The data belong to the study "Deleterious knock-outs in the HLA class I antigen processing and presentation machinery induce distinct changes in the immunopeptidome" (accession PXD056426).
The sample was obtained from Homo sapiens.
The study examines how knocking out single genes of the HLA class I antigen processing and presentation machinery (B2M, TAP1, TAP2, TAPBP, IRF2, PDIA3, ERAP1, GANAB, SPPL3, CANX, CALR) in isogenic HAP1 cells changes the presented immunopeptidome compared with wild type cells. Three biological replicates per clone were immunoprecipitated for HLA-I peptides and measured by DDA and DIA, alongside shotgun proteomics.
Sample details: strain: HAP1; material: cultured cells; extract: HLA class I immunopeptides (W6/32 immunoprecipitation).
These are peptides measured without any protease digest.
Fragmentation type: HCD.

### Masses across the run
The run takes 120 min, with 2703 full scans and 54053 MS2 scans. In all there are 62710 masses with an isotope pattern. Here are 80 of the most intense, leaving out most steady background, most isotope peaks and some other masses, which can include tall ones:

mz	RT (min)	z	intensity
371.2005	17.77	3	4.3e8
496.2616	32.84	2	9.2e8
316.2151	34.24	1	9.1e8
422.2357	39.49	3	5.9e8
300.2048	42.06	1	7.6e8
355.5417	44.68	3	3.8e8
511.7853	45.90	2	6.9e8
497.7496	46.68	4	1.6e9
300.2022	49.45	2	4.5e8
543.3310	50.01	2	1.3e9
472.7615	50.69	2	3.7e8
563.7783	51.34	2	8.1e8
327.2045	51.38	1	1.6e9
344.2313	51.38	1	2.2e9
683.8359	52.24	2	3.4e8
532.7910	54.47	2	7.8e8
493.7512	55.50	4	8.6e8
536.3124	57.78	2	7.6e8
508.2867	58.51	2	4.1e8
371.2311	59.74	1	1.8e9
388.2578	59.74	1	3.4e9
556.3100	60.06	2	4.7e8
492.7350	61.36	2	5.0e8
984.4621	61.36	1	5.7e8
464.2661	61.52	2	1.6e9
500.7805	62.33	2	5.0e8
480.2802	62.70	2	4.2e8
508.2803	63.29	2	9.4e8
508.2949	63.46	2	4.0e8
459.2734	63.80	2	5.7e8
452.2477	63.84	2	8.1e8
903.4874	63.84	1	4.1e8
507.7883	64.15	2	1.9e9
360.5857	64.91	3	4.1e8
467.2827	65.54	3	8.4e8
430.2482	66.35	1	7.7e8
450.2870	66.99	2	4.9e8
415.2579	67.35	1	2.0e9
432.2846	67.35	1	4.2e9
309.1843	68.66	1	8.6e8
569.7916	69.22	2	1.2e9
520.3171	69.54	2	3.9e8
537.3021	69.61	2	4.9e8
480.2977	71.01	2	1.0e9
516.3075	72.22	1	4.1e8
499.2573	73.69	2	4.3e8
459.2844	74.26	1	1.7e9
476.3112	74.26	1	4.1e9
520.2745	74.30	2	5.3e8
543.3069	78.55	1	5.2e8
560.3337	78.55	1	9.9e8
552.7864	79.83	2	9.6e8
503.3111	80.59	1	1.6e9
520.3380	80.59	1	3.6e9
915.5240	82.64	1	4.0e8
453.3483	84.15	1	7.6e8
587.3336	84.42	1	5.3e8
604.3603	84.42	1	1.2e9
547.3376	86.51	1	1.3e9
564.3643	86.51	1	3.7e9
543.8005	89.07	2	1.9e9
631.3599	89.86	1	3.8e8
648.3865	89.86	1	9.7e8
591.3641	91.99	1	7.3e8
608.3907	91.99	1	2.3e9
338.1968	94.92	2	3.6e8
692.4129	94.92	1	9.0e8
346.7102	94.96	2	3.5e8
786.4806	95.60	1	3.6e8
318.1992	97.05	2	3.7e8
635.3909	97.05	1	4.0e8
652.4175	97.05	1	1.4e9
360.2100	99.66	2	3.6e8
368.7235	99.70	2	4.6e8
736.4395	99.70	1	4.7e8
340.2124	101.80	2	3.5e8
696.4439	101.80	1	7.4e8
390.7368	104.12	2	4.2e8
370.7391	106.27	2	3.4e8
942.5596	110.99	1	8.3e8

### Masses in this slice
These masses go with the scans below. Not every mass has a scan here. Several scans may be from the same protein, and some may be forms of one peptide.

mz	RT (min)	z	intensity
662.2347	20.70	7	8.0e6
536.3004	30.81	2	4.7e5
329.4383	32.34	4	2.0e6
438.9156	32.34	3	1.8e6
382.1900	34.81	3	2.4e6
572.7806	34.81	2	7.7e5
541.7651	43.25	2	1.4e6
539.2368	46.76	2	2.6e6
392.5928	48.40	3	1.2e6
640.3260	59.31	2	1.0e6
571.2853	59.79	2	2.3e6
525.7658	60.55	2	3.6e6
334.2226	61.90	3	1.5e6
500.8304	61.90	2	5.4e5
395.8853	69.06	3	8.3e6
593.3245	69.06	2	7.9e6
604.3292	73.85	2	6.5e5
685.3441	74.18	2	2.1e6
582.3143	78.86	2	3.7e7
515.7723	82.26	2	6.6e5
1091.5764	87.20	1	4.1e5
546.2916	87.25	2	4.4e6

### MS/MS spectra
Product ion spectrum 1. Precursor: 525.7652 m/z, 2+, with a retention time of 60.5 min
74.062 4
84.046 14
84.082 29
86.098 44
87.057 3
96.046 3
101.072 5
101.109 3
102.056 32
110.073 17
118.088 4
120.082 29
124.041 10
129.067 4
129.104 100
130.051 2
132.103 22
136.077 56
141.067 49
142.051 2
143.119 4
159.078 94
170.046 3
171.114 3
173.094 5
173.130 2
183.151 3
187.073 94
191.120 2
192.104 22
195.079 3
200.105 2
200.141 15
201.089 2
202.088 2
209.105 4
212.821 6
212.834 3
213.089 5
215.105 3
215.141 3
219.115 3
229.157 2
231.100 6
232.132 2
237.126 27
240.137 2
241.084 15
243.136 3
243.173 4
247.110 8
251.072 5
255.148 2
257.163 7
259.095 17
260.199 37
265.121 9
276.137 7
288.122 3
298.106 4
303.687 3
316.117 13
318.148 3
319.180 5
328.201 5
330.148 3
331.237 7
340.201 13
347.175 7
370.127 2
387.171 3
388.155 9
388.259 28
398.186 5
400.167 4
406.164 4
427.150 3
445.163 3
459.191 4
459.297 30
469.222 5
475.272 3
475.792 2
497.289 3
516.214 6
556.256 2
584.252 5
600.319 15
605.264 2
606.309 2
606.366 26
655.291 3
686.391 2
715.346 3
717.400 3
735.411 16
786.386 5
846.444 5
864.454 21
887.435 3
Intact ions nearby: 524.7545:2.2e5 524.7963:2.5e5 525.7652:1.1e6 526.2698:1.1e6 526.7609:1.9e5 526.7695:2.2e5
Proposed sequence: GEEEFAGAKL (0.99)
Source protein: Cell cycle and apoptosis regulator protein 2 (CCAR2, Q8N163)
Marked peaks:
132.103	y1 +L
260.199	y2 +K
331.237	y3 +A
388.259	y4 +G
459.297	y5 +A
606.366	y6 +F
303.687	y6++
735.411	y7 +E
864.454	y8 +E
187.073	b2 +GE
316.117	b3 +E
445.163	b4 +E
243.173	y2-NH3
717.400	y7-H2O
846.444	y8-H2O
298.106	b3-H2O
427.150	b4-H2O
159.078	a2
288.122	a3
101.072	internal AG-CO
129.067	internal AG
191.120	internal FA-CO
200.105	internal AGA
200.141	internal AK
219.115	internal FA
231.100	internal EE-CO
241.084	internal EE-H2O
257.163	internal GAK
259.095	internal EE
276.137	internal FAG
328.201	internal AGAK
347.175	internal FAGA
388.155	internal EEF-H2O
406.164	internal EEF
84.046	immonium E-H2O
84.082	immonium K-NH3
86.098	immonium L/I
101.109	immonium K
102.056	immonium E
120.082	immonium F
Likely interfering peptide: YTADPYHAL [z=2] - b2 265.121, y3 340.201, y5 600.319, y6 715.346, y7 786.386, y8 887.435

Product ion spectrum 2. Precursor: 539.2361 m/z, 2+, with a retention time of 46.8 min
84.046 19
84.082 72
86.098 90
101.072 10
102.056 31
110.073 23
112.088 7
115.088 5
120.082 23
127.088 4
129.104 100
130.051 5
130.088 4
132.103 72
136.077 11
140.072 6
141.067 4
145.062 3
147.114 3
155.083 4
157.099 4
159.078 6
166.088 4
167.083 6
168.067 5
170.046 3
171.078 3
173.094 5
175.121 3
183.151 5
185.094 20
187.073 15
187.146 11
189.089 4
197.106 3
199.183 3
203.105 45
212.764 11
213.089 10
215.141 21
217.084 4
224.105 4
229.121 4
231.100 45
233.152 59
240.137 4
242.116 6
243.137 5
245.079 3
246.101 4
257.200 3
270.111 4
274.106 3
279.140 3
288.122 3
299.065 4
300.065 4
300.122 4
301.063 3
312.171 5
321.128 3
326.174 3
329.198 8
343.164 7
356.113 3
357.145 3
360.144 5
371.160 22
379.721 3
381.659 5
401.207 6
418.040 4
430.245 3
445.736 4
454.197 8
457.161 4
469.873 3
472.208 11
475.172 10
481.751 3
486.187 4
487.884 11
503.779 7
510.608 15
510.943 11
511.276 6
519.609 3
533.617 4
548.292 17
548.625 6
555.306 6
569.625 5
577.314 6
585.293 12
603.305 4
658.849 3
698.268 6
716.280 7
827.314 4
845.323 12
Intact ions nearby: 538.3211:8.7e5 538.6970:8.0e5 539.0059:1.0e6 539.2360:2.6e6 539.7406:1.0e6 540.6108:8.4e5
Proposed sequence: TEEDPSGETL (0.90)
Source protein: DNA excision repair protein ERCC-6-like (ERCC6L, Q2NKX8)
Marked peaks:
132.103	y1 +L
233.152	y2 +T
603.305	y6
231.100	b2 +TE
360.144	b3 +E
475.172	b4 +D
716.280	b7 +PSG
845.323	b8 +E
215.141	y2-H2O
401.207	y4-H2O
585.293	y6-H2O
213.089	b2-H2O
457.161	b4-H2O
698.268	b7-H2O
827.314	b8-H2O
203.105	a2
224.105	internal PSG-H2O
242.116	internal PSG
270.111	internal GET-H2O
274.106	internal SGE
288.122	internal GET
300.122	internal DPS
357.145	internal DPSG
371.160	internal PSGE
472.208	internal PSGET
84.046	immonium E-H2O
86.098	immonium L/I
102.056	immonium E

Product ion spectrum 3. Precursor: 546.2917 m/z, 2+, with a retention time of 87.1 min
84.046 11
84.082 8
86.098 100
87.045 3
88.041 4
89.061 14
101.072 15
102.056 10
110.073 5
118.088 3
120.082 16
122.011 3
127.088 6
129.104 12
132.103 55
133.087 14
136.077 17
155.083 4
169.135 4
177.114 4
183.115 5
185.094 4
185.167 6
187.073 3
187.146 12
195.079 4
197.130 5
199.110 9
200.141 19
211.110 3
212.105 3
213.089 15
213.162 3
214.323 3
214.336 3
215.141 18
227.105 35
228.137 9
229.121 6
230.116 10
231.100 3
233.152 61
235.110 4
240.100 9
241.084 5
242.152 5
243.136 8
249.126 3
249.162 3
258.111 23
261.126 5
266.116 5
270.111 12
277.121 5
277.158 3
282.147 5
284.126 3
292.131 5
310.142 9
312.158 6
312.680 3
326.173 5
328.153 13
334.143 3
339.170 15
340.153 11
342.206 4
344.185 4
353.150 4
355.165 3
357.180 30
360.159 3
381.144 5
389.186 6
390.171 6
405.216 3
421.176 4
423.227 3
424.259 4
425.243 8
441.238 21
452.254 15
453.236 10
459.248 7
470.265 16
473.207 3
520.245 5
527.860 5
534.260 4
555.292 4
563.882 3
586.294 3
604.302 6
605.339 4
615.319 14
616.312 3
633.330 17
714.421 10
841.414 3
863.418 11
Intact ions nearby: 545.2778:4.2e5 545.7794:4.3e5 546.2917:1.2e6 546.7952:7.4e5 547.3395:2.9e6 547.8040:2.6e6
Proposed sequence: QEVIYPETL (0.99)
Source protein: Endogenous retrovirus group K member 7 Gag polyprotein (ERVK-7, P63130) (or a close relative)
Marked peaks:
132.103	y1 +L
233.152	y2 +T
459.248	y4 +PE
258.111	b2 +QE
357.180	b3 +V
470.265	b4 +I
633.330	b5 +Y
215.141	y2-H2O
344.185	y3-H2O
441.238	y4-H2O
604.302	y5-H2O
240.100	b2-H2O
241.084	b2-NH3
339.170	b3-H2O
340.153	b3-NH3
452.254	b4-H2O
453.236	b4-NH3
615.319	b5-H2O
841.414	b7-H2O
101.072	a1
230.116	a2
605.339	a5
185.167	internal VI-CO
199.110	internal PE-CO
211.110	internal EV-H2O
213.089	internal ET-H2O
213.162	internal VI
227.105	internal PE
229.121	internal EV
231.100	internal ET
249.162	internal IY-CO
261.126	internal YP
277.158	internal IY
310.142	internal PET-H2O
328.153	internal PET
342.206	internal EVI
390.171	internal YPE
84.046	immonium E-H2O
86.098	immonium L/I
102.056	immonium E
136.077	immonium Y
616.312	b5-H2O M+1

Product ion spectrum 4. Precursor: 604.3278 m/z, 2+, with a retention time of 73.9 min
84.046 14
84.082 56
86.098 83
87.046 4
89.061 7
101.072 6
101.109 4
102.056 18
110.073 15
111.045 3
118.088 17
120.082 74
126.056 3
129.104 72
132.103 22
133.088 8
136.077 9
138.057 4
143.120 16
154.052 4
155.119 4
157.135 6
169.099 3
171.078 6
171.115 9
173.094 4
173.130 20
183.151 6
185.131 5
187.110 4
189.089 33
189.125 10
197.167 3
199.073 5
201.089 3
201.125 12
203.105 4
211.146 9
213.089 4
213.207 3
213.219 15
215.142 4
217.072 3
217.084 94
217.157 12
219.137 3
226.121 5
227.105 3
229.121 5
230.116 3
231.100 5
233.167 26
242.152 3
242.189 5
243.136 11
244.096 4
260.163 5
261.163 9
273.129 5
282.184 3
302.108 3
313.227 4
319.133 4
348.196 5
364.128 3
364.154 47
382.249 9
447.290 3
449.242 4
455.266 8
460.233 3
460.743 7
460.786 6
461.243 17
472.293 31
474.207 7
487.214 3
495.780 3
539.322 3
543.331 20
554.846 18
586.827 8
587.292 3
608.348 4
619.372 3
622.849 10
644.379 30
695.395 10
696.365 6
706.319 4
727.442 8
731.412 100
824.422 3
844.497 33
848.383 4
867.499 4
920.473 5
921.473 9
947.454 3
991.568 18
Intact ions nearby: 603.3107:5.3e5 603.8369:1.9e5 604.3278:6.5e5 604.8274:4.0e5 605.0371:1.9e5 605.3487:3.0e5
Proposed sequence: SEFLSTAPRSL (0.99)
Source protein: Origin recognition complex subunit 2 (ORC2, Q13416)
Marked peaks:
132.103	y1 +L
219.137	y2 +S
472.293	y4 +PR
543.331	y5 +A
644.379	y6 +T
731.412	y7 +S
844.497	y8 +L
991.568	y9 +F
217.084	b2 +SE
364.154	b3 +F
201.125	y2-H2O
455.266	y4-NH3
199.073	b2-H2O
189.089	a2
169.099	internal AP
173.094	internal TA
233.167	internal FL-CO
261.163	internal FL
348.196	internal FLS
449.242	internal FLST
84.046	immonium E-H2O
86.098	immonium L/I
102.056	immonium E
120.082	immonium F

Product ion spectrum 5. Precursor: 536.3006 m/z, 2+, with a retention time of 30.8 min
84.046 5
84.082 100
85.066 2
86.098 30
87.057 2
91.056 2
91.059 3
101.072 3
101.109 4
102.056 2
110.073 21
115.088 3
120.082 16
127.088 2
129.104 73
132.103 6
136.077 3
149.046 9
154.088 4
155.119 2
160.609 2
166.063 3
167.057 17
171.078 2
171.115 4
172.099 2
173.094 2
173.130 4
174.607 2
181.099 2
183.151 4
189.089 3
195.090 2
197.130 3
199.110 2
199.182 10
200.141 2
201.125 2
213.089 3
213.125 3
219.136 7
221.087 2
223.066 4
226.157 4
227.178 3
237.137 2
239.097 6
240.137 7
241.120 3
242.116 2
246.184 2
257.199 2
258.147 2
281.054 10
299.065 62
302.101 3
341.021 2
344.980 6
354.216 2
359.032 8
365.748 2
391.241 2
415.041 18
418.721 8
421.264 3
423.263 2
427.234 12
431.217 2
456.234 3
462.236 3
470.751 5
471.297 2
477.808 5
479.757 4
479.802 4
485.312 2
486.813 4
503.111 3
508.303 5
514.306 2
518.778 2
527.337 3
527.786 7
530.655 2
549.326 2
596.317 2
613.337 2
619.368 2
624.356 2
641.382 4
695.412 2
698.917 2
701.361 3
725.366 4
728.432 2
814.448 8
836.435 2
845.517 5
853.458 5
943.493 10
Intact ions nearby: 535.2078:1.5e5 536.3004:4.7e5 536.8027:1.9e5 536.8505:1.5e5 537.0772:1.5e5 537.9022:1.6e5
Proposed sequence: KEIRNPDSL (0.99)
Source protein: Protein KRI1 homolog (KRI1, Q8N9T8)
Marked peaks:
132.103	y1 +L
219.136	y2 +S
431.217	y4 +PD
701.361	y6 +RN
814.448	y7 +I
943.493	y8 +E
258.147	b2 +KE
527.337	b4 +IR
641.382	b5 +N
853.458	b7 +PD
427.234	b7++
470.751	b8++ +S
201.125	y2-H2O
240.137	b2-H2O
241.120	b2-NH3
624.356	b5-NH3
836.435	b7-NH3
418.721	b7-NH3++
462.236	b8-NH3++
101.109	a1
527.786	precursor-NH3++
84.046	immonium E-H2O
84.082	immonium K-NH3
86.098	immonium L/I
87.057	immonium N
102.056	immonium E

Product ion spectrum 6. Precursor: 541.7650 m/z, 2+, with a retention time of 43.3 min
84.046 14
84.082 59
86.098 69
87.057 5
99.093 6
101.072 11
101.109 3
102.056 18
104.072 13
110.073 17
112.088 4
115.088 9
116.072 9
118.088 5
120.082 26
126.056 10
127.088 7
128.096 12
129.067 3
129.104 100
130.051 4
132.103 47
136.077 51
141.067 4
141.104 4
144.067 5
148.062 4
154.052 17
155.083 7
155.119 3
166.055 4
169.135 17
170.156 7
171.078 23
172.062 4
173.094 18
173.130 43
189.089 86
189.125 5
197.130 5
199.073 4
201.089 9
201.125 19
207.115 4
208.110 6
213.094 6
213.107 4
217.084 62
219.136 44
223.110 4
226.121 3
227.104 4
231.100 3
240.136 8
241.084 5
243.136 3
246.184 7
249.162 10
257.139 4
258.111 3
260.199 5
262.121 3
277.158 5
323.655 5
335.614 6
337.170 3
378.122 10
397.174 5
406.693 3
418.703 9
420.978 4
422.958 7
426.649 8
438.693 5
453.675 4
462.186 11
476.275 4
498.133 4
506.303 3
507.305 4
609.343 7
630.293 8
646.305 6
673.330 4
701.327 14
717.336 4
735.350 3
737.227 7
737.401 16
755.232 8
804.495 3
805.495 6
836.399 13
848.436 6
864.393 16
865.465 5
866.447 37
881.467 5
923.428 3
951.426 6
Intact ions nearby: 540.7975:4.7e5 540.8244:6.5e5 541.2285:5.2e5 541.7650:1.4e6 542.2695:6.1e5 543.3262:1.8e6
Proposed sequence: SEEQRAYSL (0.99)
Source protein: Rho guanine nucleotide exchange factor 28 (ARHGEF28, Q8N1W1)
Marked peaks:
132.103	y1 +L
219.136	y2 +S
609.343	y5 +RAY
737.401	y6 +Q
866.447	y7 +E
217.084	b2 +SE
630.293	b5 +EQR
701.327	b6 +A
864.393	b7 +Y
951.426	b8 +S
201.125	y2-H2O
848.436	y7-H2O
199.073	b2-H2O
189.089	a2
673.330	a6
836.399	a7
923.428	a8
84.046	immonium E-H2O
86.098	immonium L/I
101.072	immonium Q
102.056	immonium E
112.088	immonium R-NH3
136.077	immonium Y

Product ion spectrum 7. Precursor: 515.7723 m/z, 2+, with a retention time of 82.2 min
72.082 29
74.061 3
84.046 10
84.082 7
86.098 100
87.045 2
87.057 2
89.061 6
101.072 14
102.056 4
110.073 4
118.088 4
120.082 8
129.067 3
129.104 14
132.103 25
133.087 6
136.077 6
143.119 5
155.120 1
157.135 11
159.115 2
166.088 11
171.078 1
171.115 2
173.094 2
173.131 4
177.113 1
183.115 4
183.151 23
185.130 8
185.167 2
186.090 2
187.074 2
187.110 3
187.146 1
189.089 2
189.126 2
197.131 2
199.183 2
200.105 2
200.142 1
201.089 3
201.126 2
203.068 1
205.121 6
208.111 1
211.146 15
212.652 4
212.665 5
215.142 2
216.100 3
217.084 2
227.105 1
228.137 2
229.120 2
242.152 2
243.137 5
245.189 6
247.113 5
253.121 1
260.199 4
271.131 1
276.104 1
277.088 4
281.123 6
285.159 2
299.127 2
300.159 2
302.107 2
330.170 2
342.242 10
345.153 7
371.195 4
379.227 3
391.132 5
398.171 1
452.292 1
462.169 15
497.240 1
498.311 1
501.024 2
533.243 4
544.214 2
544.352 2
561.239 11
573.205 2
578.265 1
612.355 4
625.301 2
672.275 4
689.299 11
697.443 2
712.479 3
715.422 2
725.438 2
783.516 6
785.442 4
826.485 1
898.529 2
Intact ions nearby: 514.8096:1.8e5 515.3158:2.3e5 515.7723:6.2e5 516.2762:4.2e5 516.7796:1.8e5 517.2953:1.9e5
Proposed sequence: M(ox)ENAVQPLL (0.99)
Source protein: Conserved oligomeric Golgi complex subunit 5 (COG5, Q9UP83)
Marked peaks:
132.103	y1 +L
245.189	y2 +L
342.242	y3 +P
277.088	b2 +M(ox)E
391.132	b3 +N
462.169	b4 +A
561.239	b5 +V
689.299	b6 +Q
452.292	y4-H2O
398.171	b4-CH4SO
497.240	b5-CH4SO
544.214	b5-NH3
625.301	b6-CH4SO
672.275	b6-NH3
533.243	a5
285.159	internal NAV
72.082	immonium V
84.046	immonium E-H2O
86.098	immonium L/I
87.057	immonium N
101.072	immonium Q
102.056	immonium E

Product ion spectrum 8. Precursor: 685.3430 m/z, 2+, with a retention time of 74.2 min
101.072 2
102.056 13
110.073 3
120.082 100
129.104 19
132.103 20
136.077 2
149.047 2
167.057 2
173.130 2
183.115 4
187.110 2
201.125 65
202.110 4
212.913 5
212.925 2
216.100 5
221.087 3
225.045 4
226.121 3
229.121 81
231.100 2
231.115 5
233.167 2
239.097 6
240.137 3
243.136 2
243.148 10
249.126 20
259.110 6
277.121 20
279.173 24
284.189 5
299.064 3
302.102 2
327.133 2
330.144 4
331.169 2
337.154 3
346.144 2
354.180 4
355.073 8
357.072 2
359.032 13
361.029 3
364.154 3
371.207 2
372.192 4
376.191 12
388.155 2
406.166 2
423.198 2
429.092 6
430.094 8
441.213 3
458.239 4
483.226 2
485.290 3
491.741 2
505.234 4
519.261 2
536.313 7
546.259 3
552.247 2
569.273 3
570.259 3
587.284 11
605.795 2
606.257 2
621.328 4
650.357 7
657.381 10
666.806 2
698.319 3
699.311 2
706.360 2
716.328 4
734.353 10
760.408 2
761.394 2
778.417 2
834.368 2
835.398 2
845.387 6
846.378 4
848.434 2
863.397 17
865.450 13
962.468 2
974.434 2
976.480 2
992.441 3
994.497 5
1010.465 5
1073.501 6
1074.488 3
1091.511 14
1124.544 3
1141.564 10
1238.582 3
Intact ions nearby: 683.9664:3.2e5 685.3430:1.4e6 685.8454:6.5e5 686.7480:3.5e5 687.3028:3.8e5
Proposed sequence: VEFESQNKEFL (0.99)
Source protein: DNA excision repair protein ERCC-6-like (ERCC6L, Q2NKX8)
Marked peaks:
132.103	y1 +L
279.173	y2 +F
536.313	y4 +KE
650.357	y5 +N
778.417	y6 +Q
865.450	y7 +S
994.497	y8 +E
1141.564	y9 +F
229.121	b2 +VE
376.191	b3 +F
505.234	b4 +E
834.368	b7 +SQN
962.468	b8 +K
1091.511	b9 +E
546.259	b9++
1238.582	b10 +F
760.408	y6-H2O
761.394	y6-NH3
976.480	y8-H2O
1124.544	y9-NH3
1073.501	b9-H2O
1074.488	b9-NH3
201.125	a2
216.100	internal SQ
243.148	internal NK
249.126	internal EF-CO
259.110	internal EF-H2O
277.121	internal EF
330.144	internal SQN
346.144	internal FES-H2O
354.180	internal NKE-H2O
364.154	internal FES
371.207	internal QNK
372.192	internal NKE
388.155	internal EFE-H2O
406.166	internal EFE
458.239	internal SQNK
519.261	internal NKEF
101.072	immonium Q
102.056	immonium E
120.082	immonium F

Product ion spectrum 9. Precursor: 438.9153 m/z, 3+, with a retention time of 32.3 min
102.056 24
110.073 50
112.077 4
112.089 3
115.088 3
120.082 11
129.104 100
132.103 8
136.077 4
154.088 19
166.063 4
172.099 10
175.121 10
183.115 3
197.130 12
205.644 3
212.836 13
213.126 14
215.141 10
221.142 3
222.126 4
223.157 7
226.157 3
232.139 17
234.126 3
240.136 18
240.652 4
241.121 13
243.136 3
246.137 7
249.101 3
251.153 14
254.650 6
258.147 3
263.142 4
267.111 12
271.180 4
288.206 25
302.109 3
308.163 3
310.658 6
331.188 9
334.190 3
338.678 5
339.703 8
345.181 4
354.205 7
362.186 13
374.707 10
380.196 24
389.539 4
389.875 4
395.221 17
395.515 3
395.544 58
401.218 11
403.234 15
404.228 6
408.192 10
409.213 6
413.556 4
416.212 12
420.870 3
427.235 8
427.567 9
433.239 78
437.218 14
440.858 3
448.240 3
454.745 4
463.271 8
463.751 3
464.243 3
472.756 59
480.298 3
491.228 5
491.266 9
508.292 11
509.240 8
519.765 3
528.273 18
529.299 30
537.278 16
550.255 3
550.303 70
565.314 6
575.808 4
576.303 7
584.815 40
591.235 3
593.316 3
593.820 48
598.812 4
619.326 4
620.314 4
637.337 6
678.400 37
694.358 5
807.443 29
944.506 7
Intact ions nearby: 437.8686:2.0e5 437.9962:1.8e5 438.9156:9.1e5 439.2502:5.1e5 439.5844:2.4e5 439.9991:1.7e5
Proposed sequence: KELHEKFDRL (0.99)
Source protein: Septin-6 (SEPTIN6, Q14141)
Marked peaks:
132.103	y1 +L
288.206	y2 +R
403.234	y3 +D
550.303	y4 +F
678.400	y5 +K
339.703	y5++
807.443	y6 +E
404.228	y6++
944.506	y7 +H
472.756	y7++
529.299	y8++ +L
593.820	y9++ +E
258.147	b2 +KE
508.292	b4 +LH
254.650	b4++
637.337	b5 +E
271.180	y2-NH3
331.188	y5-NH3++
395.221	y6-H2O++
463.751	y7-H2O++
464.243	y7-NH3++
584.815	y9-H2O++
240.136	b2-H2O
241.121	b2-NH3
354.205	b3-NH3
491.266	b4-NH3
246.137	b4-NH3++
619.326	b5-H2O
620.314	b5-NH3
310.658	b5-NH3++
374.707	b6-NH3++
448.240	b7-NH3++
480.298	a4
433.239	precursor-NH3+++
215.141	internal EL-CO
223.157	internal LH-CO
243.136	internal EL
249.101	internal HE-H2O
251.153	internal LH
267.111	internal HE
362.186	internal ELH-H2O
380.196	internal ELH
509.240	internal ELHE
102.056	immonium E
110.073	immonium H
112.089	immonium R-NH3
120.082	immonium F

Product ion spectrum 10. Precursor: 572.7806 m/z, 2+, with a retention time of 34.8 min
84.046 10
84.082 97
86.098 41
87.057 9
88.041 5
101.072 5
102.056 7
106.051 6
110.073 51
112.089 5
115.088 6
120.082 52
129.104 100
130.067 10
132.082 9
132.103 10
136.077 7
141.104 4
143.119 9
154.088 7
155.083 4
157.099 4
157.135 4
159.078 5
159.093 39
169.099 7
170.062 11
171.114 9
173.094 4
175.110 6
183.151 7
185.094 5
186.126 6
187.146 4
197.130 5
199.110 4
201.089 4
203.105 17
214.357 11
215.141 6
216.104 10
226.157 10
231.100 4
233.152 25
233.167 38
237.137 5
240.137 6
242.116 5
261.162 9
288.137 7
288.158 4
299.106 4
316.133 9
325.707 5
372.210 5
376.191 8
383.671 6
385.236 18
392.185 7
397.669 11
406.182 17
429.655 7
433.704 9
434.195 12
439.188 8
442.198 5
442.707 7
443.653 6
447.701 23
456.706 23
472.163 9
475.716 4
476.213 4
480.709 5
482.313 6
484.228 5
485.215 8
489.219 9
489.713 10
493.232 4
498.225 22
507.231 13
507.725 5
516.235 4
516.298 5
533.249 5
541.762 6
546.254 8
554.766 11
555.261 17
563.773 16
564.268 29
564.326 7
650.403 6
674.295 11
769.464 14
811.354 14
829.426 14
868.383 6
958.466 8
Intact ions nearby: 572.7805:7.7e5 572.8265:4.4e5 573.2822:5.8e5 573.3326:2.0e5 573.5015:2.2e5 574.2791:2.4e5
Proposed sequence: WESRDHTTL (0.99)
Source protein: SLIT-ROBO Rho GTPase-activating protein 2C (SRGAP2C, P0DJJ0)
Marked peaks:
132.103	y1 +L
233.152	y2 +T
829.426	y7
958.466	y8 +E
316.133	b2 +WE
674.295	b5 +SRD
811.354	b6 +H
406.182	b6++
456.706	b7++ +T
507.231	b8++ +T
215.141	y2-H2O
397.669	b6-NH3++
447.701	b7-H2O++
498.225	b8-H2O++
288.137	a2
563.773	precursor-H2O++
564.268	precursor-NH3++
84.046	immonium E-H2O
86.098	immonium L/I
88.041	immonium D
102.056	immonium E
110.073	immonium H
112.089	immonium R-NH3
159.093	immonium W
507.725	b8++ M+1

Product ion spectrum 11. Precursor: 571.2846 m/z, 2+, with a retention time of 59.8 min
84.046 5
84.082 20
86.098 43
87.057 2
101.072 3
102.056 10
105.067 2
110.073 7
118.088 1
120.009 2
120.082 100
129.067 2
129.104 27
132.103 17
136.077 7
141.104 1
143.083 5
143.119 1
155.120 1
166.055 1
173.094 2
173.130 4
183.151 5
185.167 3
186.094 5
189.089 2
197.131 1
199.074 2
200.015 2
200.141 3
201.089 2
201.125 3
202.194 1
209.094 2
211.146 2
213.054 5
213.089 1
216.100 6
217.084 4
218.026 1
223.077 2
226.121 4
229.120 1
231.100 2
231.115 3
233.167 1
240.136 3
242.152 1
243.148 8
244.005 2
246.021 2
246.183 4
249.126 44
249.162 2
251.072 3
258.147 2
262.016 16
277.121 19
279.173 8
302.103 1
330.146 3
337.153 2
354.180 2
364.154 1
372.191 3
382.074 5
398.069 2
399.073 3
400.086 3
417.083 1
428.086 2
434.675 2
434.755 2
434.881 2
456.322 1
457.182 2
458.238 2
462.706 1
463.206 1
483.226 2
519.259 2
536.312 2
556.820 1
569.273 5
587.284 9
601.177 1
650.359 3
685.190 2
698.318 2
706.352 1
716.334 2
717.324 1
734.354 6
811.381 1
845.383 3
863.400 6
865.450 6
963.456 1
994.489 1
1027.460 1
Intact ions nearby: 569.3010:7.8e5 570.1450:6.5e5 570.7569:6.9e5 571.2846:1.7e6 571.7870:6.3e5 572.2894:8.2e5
Relative to scan 8, the neutral mass is about 228.12 Da lighter. The peaks in common include that scan's y1, y2, y4, y5, y7 and y8. Shifted by that mass: that scan's b4 to 277.121 (b2 here), b8 to 734.354 (b6 here), b9 to 863.400 (b7 here).
Proposed sequence: FESQNKEFL (0.99)
Source protein: DNA excision repair protein ERCC-6-like (ERCC6L, Q2NKX8)
Marked peaks:
132.103	y1 +L
279.173	y2 +F
536.312	y4 +KE
650.359	y5 +N
865.450	y7 +SQ
994.489	y8 +E
277.121	b2 +FE
364.154	b3 +S
734.354	b6 +QNK
863.400	b7 +E
717.324	b6-NH3
845.383	b7-H2O
249.126	a2
706.352	a6
189.089	internal ES-CO
199.074	internal ES-H2O
216.100	internal SQ
217.084	internal ES
240.136	internal KE-H2O
243.148	internal NK
258.147	internal KE
330.146	internal SQN
354.180	internal NKE-H2O
372.191	internal NKE
458.238	internal SQNK
519.259	internal NKEF
84.046	immonium E-H2O
84.082	immonium K-NH3
86.098	immonium L/I
87.057	immonium N
101.072	immonium Q
102.056	immonium E
120.082	immonium F

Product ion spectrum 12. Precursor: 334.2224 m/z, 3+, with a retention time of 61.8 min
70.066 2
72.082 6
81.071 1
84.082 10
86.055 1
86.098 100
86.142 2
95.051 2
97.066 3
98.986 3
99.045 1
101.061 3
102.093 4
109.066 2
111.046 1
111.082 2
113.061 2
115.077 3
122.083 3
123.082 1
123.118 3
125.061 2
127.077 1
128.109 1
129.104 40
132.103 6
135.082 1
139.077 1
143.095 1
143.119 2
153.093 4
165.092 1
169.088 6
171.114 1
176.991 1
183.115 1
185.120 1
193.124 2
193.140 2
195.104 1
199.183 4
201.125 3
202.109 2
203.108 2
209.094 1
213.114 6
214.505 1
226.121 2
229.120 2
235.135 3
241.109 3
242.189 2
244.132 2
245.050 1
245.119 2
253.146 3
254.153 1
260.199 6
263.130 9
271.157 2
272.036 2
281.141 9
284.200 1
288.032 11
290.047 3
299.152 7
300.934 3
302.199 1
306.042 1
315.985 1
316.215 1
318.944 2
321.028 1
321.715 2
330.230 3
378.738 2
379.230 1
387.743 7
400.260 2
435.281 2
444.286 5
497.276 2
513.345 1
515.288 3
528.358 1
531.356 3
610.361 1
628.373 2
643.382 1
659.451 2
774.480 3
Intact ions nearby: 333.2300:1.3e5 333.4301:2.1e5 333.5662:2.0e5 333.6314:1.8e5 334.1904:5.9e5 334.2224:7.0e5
Proposed sequence: ILDKGTIKL (0.98)
Source protein: C3 and PZP-like alpha-2-macroglobulin domain-containing protein 8 (CPAMD8, Q8IZJ3)
Marked peaks:
132.103	y1 +L
260.199	y2 +K
531.356	y5 +GTI
659.451	y6 +K
330.230	y6++
774.480	y7 +D
387.743	y7++
444.286	y8++ +L
628.373	b6
435.281	b8++ +IK
242.189	y2-H2O
513.345	y5-H2O
321.715	y6-NH3++
378.738	y7-H2O++
379.230	y7-NH3++
610.361	b6-H2O
199.183	a2
400.260	internal KGTI
84.082	immonium K-NH3
86.098	immonium L/I

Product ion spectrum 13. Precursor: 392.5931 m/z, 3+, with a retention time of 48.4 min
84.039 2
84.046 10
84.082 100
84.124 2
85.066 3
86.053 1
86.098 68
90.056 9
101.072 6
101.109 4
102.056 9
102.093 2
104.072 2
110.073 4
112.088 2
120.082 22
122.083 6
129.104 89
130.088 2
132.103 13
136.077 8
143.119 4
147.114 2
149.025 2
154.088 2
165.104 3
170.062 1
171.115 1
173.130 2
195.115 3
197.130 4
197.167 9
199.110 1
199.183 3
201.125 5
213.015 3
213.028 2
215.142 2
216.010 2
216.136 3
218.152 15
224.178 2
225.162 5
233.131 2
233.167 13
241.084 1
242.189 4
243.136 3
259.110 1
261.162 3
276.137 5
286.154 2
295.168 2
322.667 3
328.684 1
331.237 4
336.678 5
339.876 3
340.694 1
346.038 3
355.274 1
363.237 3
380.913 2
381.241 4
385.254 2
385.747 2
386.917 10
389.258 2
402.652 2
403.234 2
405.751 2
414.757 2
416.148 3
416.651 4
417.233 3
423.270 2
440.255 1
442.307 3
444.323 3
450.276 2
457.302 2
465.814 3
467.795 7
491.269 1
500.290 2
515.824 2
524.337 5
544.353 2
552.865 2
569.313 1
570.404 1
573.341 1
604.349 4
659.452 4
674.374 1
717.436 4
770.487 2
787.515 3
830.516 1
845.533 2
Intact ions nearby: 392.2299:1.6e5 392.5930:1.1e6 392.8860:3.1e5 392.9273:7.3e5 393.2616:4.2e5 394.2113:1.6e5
Proposed sequence: KLFQSKLLKA (0.75) / KLFQSKLIKA (0.20)
I/L variants: identical fragment masses.
Source protein: Constitutive coactivator of PPAR-gamma-like protein 1 (FAM120A, Q9NZB2) (or a close relative)
Marked peaks for the leading candidate:
90.056	y1 +A
218.152	y2 +K
331.237	y3 +L
444.323	y4 +L
659.452	y6 +SK
787.515	y7 +Q
467.795	y8++ +F
524.337	y9++ +L
242.189	b2 +KL
389.258	b3 +F
604.349	b5 +QS
845.533	b7 +KL
423.270	b7++
201.125	y2-NH3
770.487	y7-NH3
385.254	y7-H2O++
385.747	y7-NH3++
515.824	y9-NH3++
224.178	b2-H2O
225.162	b2-NH3
500.290	b4-NH3
414.757	b7-NH3++
101.109	a1
386.917	precursor-NH3+++
355.274	internal KLL
442.307	internal SKLL
491.269	internal FQSK
84.046	immonium Q-NH3
84.082	immonium K-NH3
86.098	immonium L/I
101.072	immonium Q
120.082	immonium F

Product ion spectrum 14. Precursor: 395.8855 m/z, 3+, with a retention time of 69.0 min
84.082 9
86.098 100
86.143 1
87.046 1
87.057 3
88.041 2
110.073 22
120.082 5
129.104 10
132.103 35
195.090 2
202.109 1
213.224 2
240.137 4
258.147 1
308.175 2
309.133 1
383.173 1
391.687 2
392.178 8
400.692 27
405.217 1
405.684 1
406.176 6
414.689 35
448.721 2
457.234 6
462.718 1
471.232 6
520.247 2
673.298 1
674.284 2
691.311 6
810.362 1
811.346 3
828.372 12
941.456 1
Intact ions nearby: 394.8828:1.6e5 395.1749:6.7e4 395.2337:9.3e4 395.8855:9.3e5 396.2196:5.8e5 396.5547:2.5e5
Proposed sequence: KEFDNGHLLL (0.99)
Source protein: E3 SUMO-protein ligase ZNF451 (ZNF451, Q9Y4E5)
Marked peaks:
132.103	y1 +L
258.147	b2 +KE
405.217	b3 +F
520.247	b4 +D
691.311	b6 +NG
828.372	b7 +H
414.689	b7++
941.456	b8 +L
471.232	b8++
240.137	b2-H2O
309.133	b5-NH3++
673.298	b6-H2O
674.284	b6-NH3
810.362	b7-H2O
811.346	b7-NH3
405.684	b7-H2O++
406.176	b7-NH3++
462.718	b8-NH3++
195.090	internal GH
308.175	internal GHL
84.082	immonium K-NH3
86.098	immonium L/I
87.057	immonium N
88.041	immonium D
110.073	immonium H
120.082	immonium F

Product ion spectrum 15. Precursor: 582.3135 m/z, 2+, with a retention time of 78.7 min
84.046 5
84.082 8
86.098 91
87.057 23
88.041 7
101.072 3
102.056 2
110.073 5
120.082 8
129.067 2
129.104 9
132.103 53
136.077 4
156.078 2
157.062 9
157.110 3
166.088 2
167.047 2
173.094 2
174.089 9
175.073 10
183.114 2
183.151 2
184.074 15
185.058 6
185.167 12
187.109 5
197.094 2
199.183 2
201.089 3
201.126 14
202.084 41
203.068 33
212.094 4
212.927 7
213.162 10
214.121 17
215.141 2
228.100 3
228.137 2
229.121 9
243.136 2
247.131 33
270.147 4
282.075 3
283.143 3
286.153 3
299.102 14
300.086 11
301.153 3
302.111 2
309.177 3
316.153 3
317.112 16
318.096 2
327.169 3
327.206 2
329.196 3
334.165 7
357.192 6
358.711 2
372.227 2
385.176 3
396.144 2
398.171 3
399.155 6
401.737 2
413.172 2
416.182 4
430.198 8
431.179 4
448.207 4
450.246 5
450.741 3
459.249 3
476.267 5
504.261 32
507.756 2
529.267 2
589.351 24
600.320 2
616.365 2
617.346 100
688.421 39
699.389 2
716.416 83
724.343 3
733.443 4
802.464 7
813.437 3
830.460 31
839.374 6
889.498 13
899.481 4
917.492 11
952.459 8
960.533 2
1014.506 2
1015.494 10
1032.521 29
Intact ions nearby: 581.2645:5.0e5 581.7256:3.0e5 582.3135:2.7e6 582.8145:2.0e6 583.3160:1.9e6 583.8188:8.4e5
Proposed sequence: REAFLVNSDL (0.99)
Source protein: Origin recognition complex subunit 2 (ORC2, Q13416)
Marked peaks:
132.103	y1 +L
247.131	y2 +D
334.165	y3 +S
448.207	y4 +N
286.153	b2 +RE
357.192	b3 +A
504.261	b4 +F
617.346	b5 +L
309.177	b5++
716.416	b6 +V
358.711	b6++
830.460	b7 +N
917.492	b8 +S
459.249	b8++
1032.521	b9 +D
229.121	y2-H2O
316.153	y3-H2O
430.198	y4-H2O
431.179	y4-NH3
529.267	y5-H2O
600.320	b5-NH3
699.389	b6-NH3
813.437	b7-NH3
899.481	b8-H2O
450.246	b8-H2O++
450.741	b8-NH3++
1014.506	b9-H2O
1015.494	b9-NH3
507.756	b9-H2O++
329.196	a3
476.267	a4
589.351	a5
688.421	a6
802.464	a7
889.498	a8
173.094	internal EA-CO
174.089	internal NS-CO
175.073	internal SD-CO
184.074	internal NS-H2O
185.058	internal SD-H2O
185.167	internal LV-CO
201.089	internal EA
202.084	internal NS
203.068	internal SD
213.162	internal LV
214.121	internal VN
283.143	internal VNS-H2O
299.102	internal NSD-H2O
301.153	internal VNS
317.112	internal NSD
327.206	internal LVN
416.182	internal VNSD
84.046	immonium E-H2O
86.098	immonium L/I
87.057	immonium N
88.041	immonium D
102.056	immonium E
120.082	immonium F

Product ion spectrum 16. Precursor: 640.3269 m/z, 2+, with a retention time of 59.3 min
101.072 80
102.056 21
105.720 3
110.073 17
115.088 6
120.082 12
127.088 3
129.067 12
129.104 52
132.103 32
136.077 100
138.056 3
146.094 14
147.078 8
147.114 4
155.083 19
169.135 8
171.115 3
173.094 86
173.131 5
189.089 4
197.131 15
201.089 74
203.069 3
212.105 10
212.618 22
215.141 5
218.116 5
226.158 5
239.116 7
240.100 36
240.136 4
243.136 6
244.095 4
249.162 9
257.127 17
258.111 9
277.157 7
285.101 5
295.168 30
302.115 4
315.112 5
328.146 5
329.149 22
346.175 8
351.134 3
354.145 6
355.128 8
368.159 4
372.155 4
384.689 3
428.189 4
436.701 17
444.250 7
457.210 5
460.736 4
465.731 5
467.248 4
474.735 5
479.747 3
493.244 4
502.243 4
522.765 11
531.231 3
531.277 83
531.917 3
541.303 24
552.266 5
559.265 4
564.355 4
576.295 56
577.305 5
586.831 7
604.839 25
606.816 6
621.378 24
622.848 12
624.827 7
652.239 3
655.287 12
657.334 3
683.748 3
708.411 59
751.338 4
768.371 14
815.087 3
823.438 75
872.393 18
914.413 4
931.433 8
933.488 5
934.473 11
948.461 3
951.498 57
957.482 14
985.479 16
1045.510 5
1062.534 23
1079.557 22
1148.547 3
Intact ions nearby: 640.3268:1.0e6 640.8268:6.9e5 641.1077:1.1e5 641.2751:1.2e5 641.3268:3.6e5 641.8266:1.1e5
Proposed sequence: AEQQDSGRLYL (0.99)
Source protein: Cell cycle and apoptosis regulator protein 2 (CCAR2, Q8N163)
Marked peaks:
132.103	y1 +L
295.168	y2 +Y
564.355	y4 +RL
621.378	y5 +G
708.411	y6 +S
823.438	y7 +D
951.498	y8 +Q
1079.557	y9 +Q
201.089	b2 +AE
329.149	b3 +Q
457.210	b4 +Q
872.393	b8
436.701	b8++
985.479	b9 +L
493.244	b9++
1148.547	b10 +Y
277.157	y2-H2O
933.488	y8-H2O
934.473	y8-NH3
467.248	y8-H2O++
1062.534	y9-NH3
531.277	y9-H2O++
428.189	b8-NH3++
173.094	a2
957.482	a9
203.069	internal DS
240.100	internal EQ-H2O
244.095	internal QD
257.127	internal QQ
258.111	internal EQ
372.155	internal QQD
101.072	immonium Q
102.056	immonium E
136.077	immonium Y

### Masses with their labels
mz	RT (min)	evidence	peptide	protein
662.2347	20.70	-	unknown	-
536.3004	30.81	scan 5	KEIRNPDSL	KRI1
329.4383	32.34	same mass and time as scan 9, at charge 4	KELHEKFDRL	SEPTIN6
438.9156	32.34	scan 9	KELHEKFDRL	SEPTIN6
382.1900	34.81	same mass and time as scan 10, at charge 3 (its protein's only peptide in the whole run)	WESRDHTTL	SRGAP2C (rests on one peptide)
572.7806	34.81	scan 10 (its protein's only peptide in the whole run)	WESRDHTTL	SRGAP2C (rests on one peptide)
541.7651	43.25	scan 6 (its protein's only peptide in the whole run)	SEEQRAYSL	ARHGEF28 (rests on one peptide)
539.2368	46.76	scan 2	TEEDPSGETL	ERCC6L
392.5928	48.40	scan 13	KLFQSKLLKA (I or L uncertain)	FAM120A (or a close relative)
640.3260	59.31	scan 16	AEQQDSGRLYL	CCAR2
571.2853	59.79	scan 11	FESQNKEFL	ERCC6L
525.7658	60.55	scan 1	GEEEFAGAKL	CCAR2
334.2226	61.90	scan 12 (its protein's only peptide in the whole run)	ILDKGTIKL	CPAMD8 (rests on one peptide)
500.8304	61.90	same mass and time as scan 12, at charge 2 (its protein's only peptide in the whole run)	ILDKGTIKL	CPAMD8 (rests on one peptide)
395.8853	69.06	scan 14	KEFDNGHLLL	ZNF451
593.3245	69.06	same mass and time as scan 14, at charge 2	KEFDNGHLLL	ZNF451
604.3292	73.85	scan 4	SEFLSTAPRSL	ORC2
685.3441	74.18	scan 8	VEFESQNKEFL	ERCC6L
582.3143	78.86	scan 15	REAFLVNSDL	ORC2
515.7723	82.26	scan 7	M(ox)ENAVQPLL	COG5
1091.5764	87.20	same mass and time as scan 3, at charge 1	QEVIYPETL	ERVK-7 (or a close relative)
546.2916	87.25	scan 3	QEVIYPETL	ERVK-7 (or a close relative)

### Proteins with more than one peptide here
- Scans 1 and 16: 2 peptides of Cell cycle and apoptosis regulator protein 2 (CCAR2, Q8N163). These scans cover residues 659-668 and 819-829 of its 923 residues.
- Scans 2, 8 and 11: 3 peptides of DNA excision repair protein ERCC-6-like (ERCC6L, Q2NKX8). These scans cover residues 708-718 and 1142-1151 of its 1250 residues.
- Scans 4 and 15: 2 peptides of Origin recognition complex subunit 2 (ORC2, Q13416). These scans cover residues 156-166 and 521-530 of its 577 residues.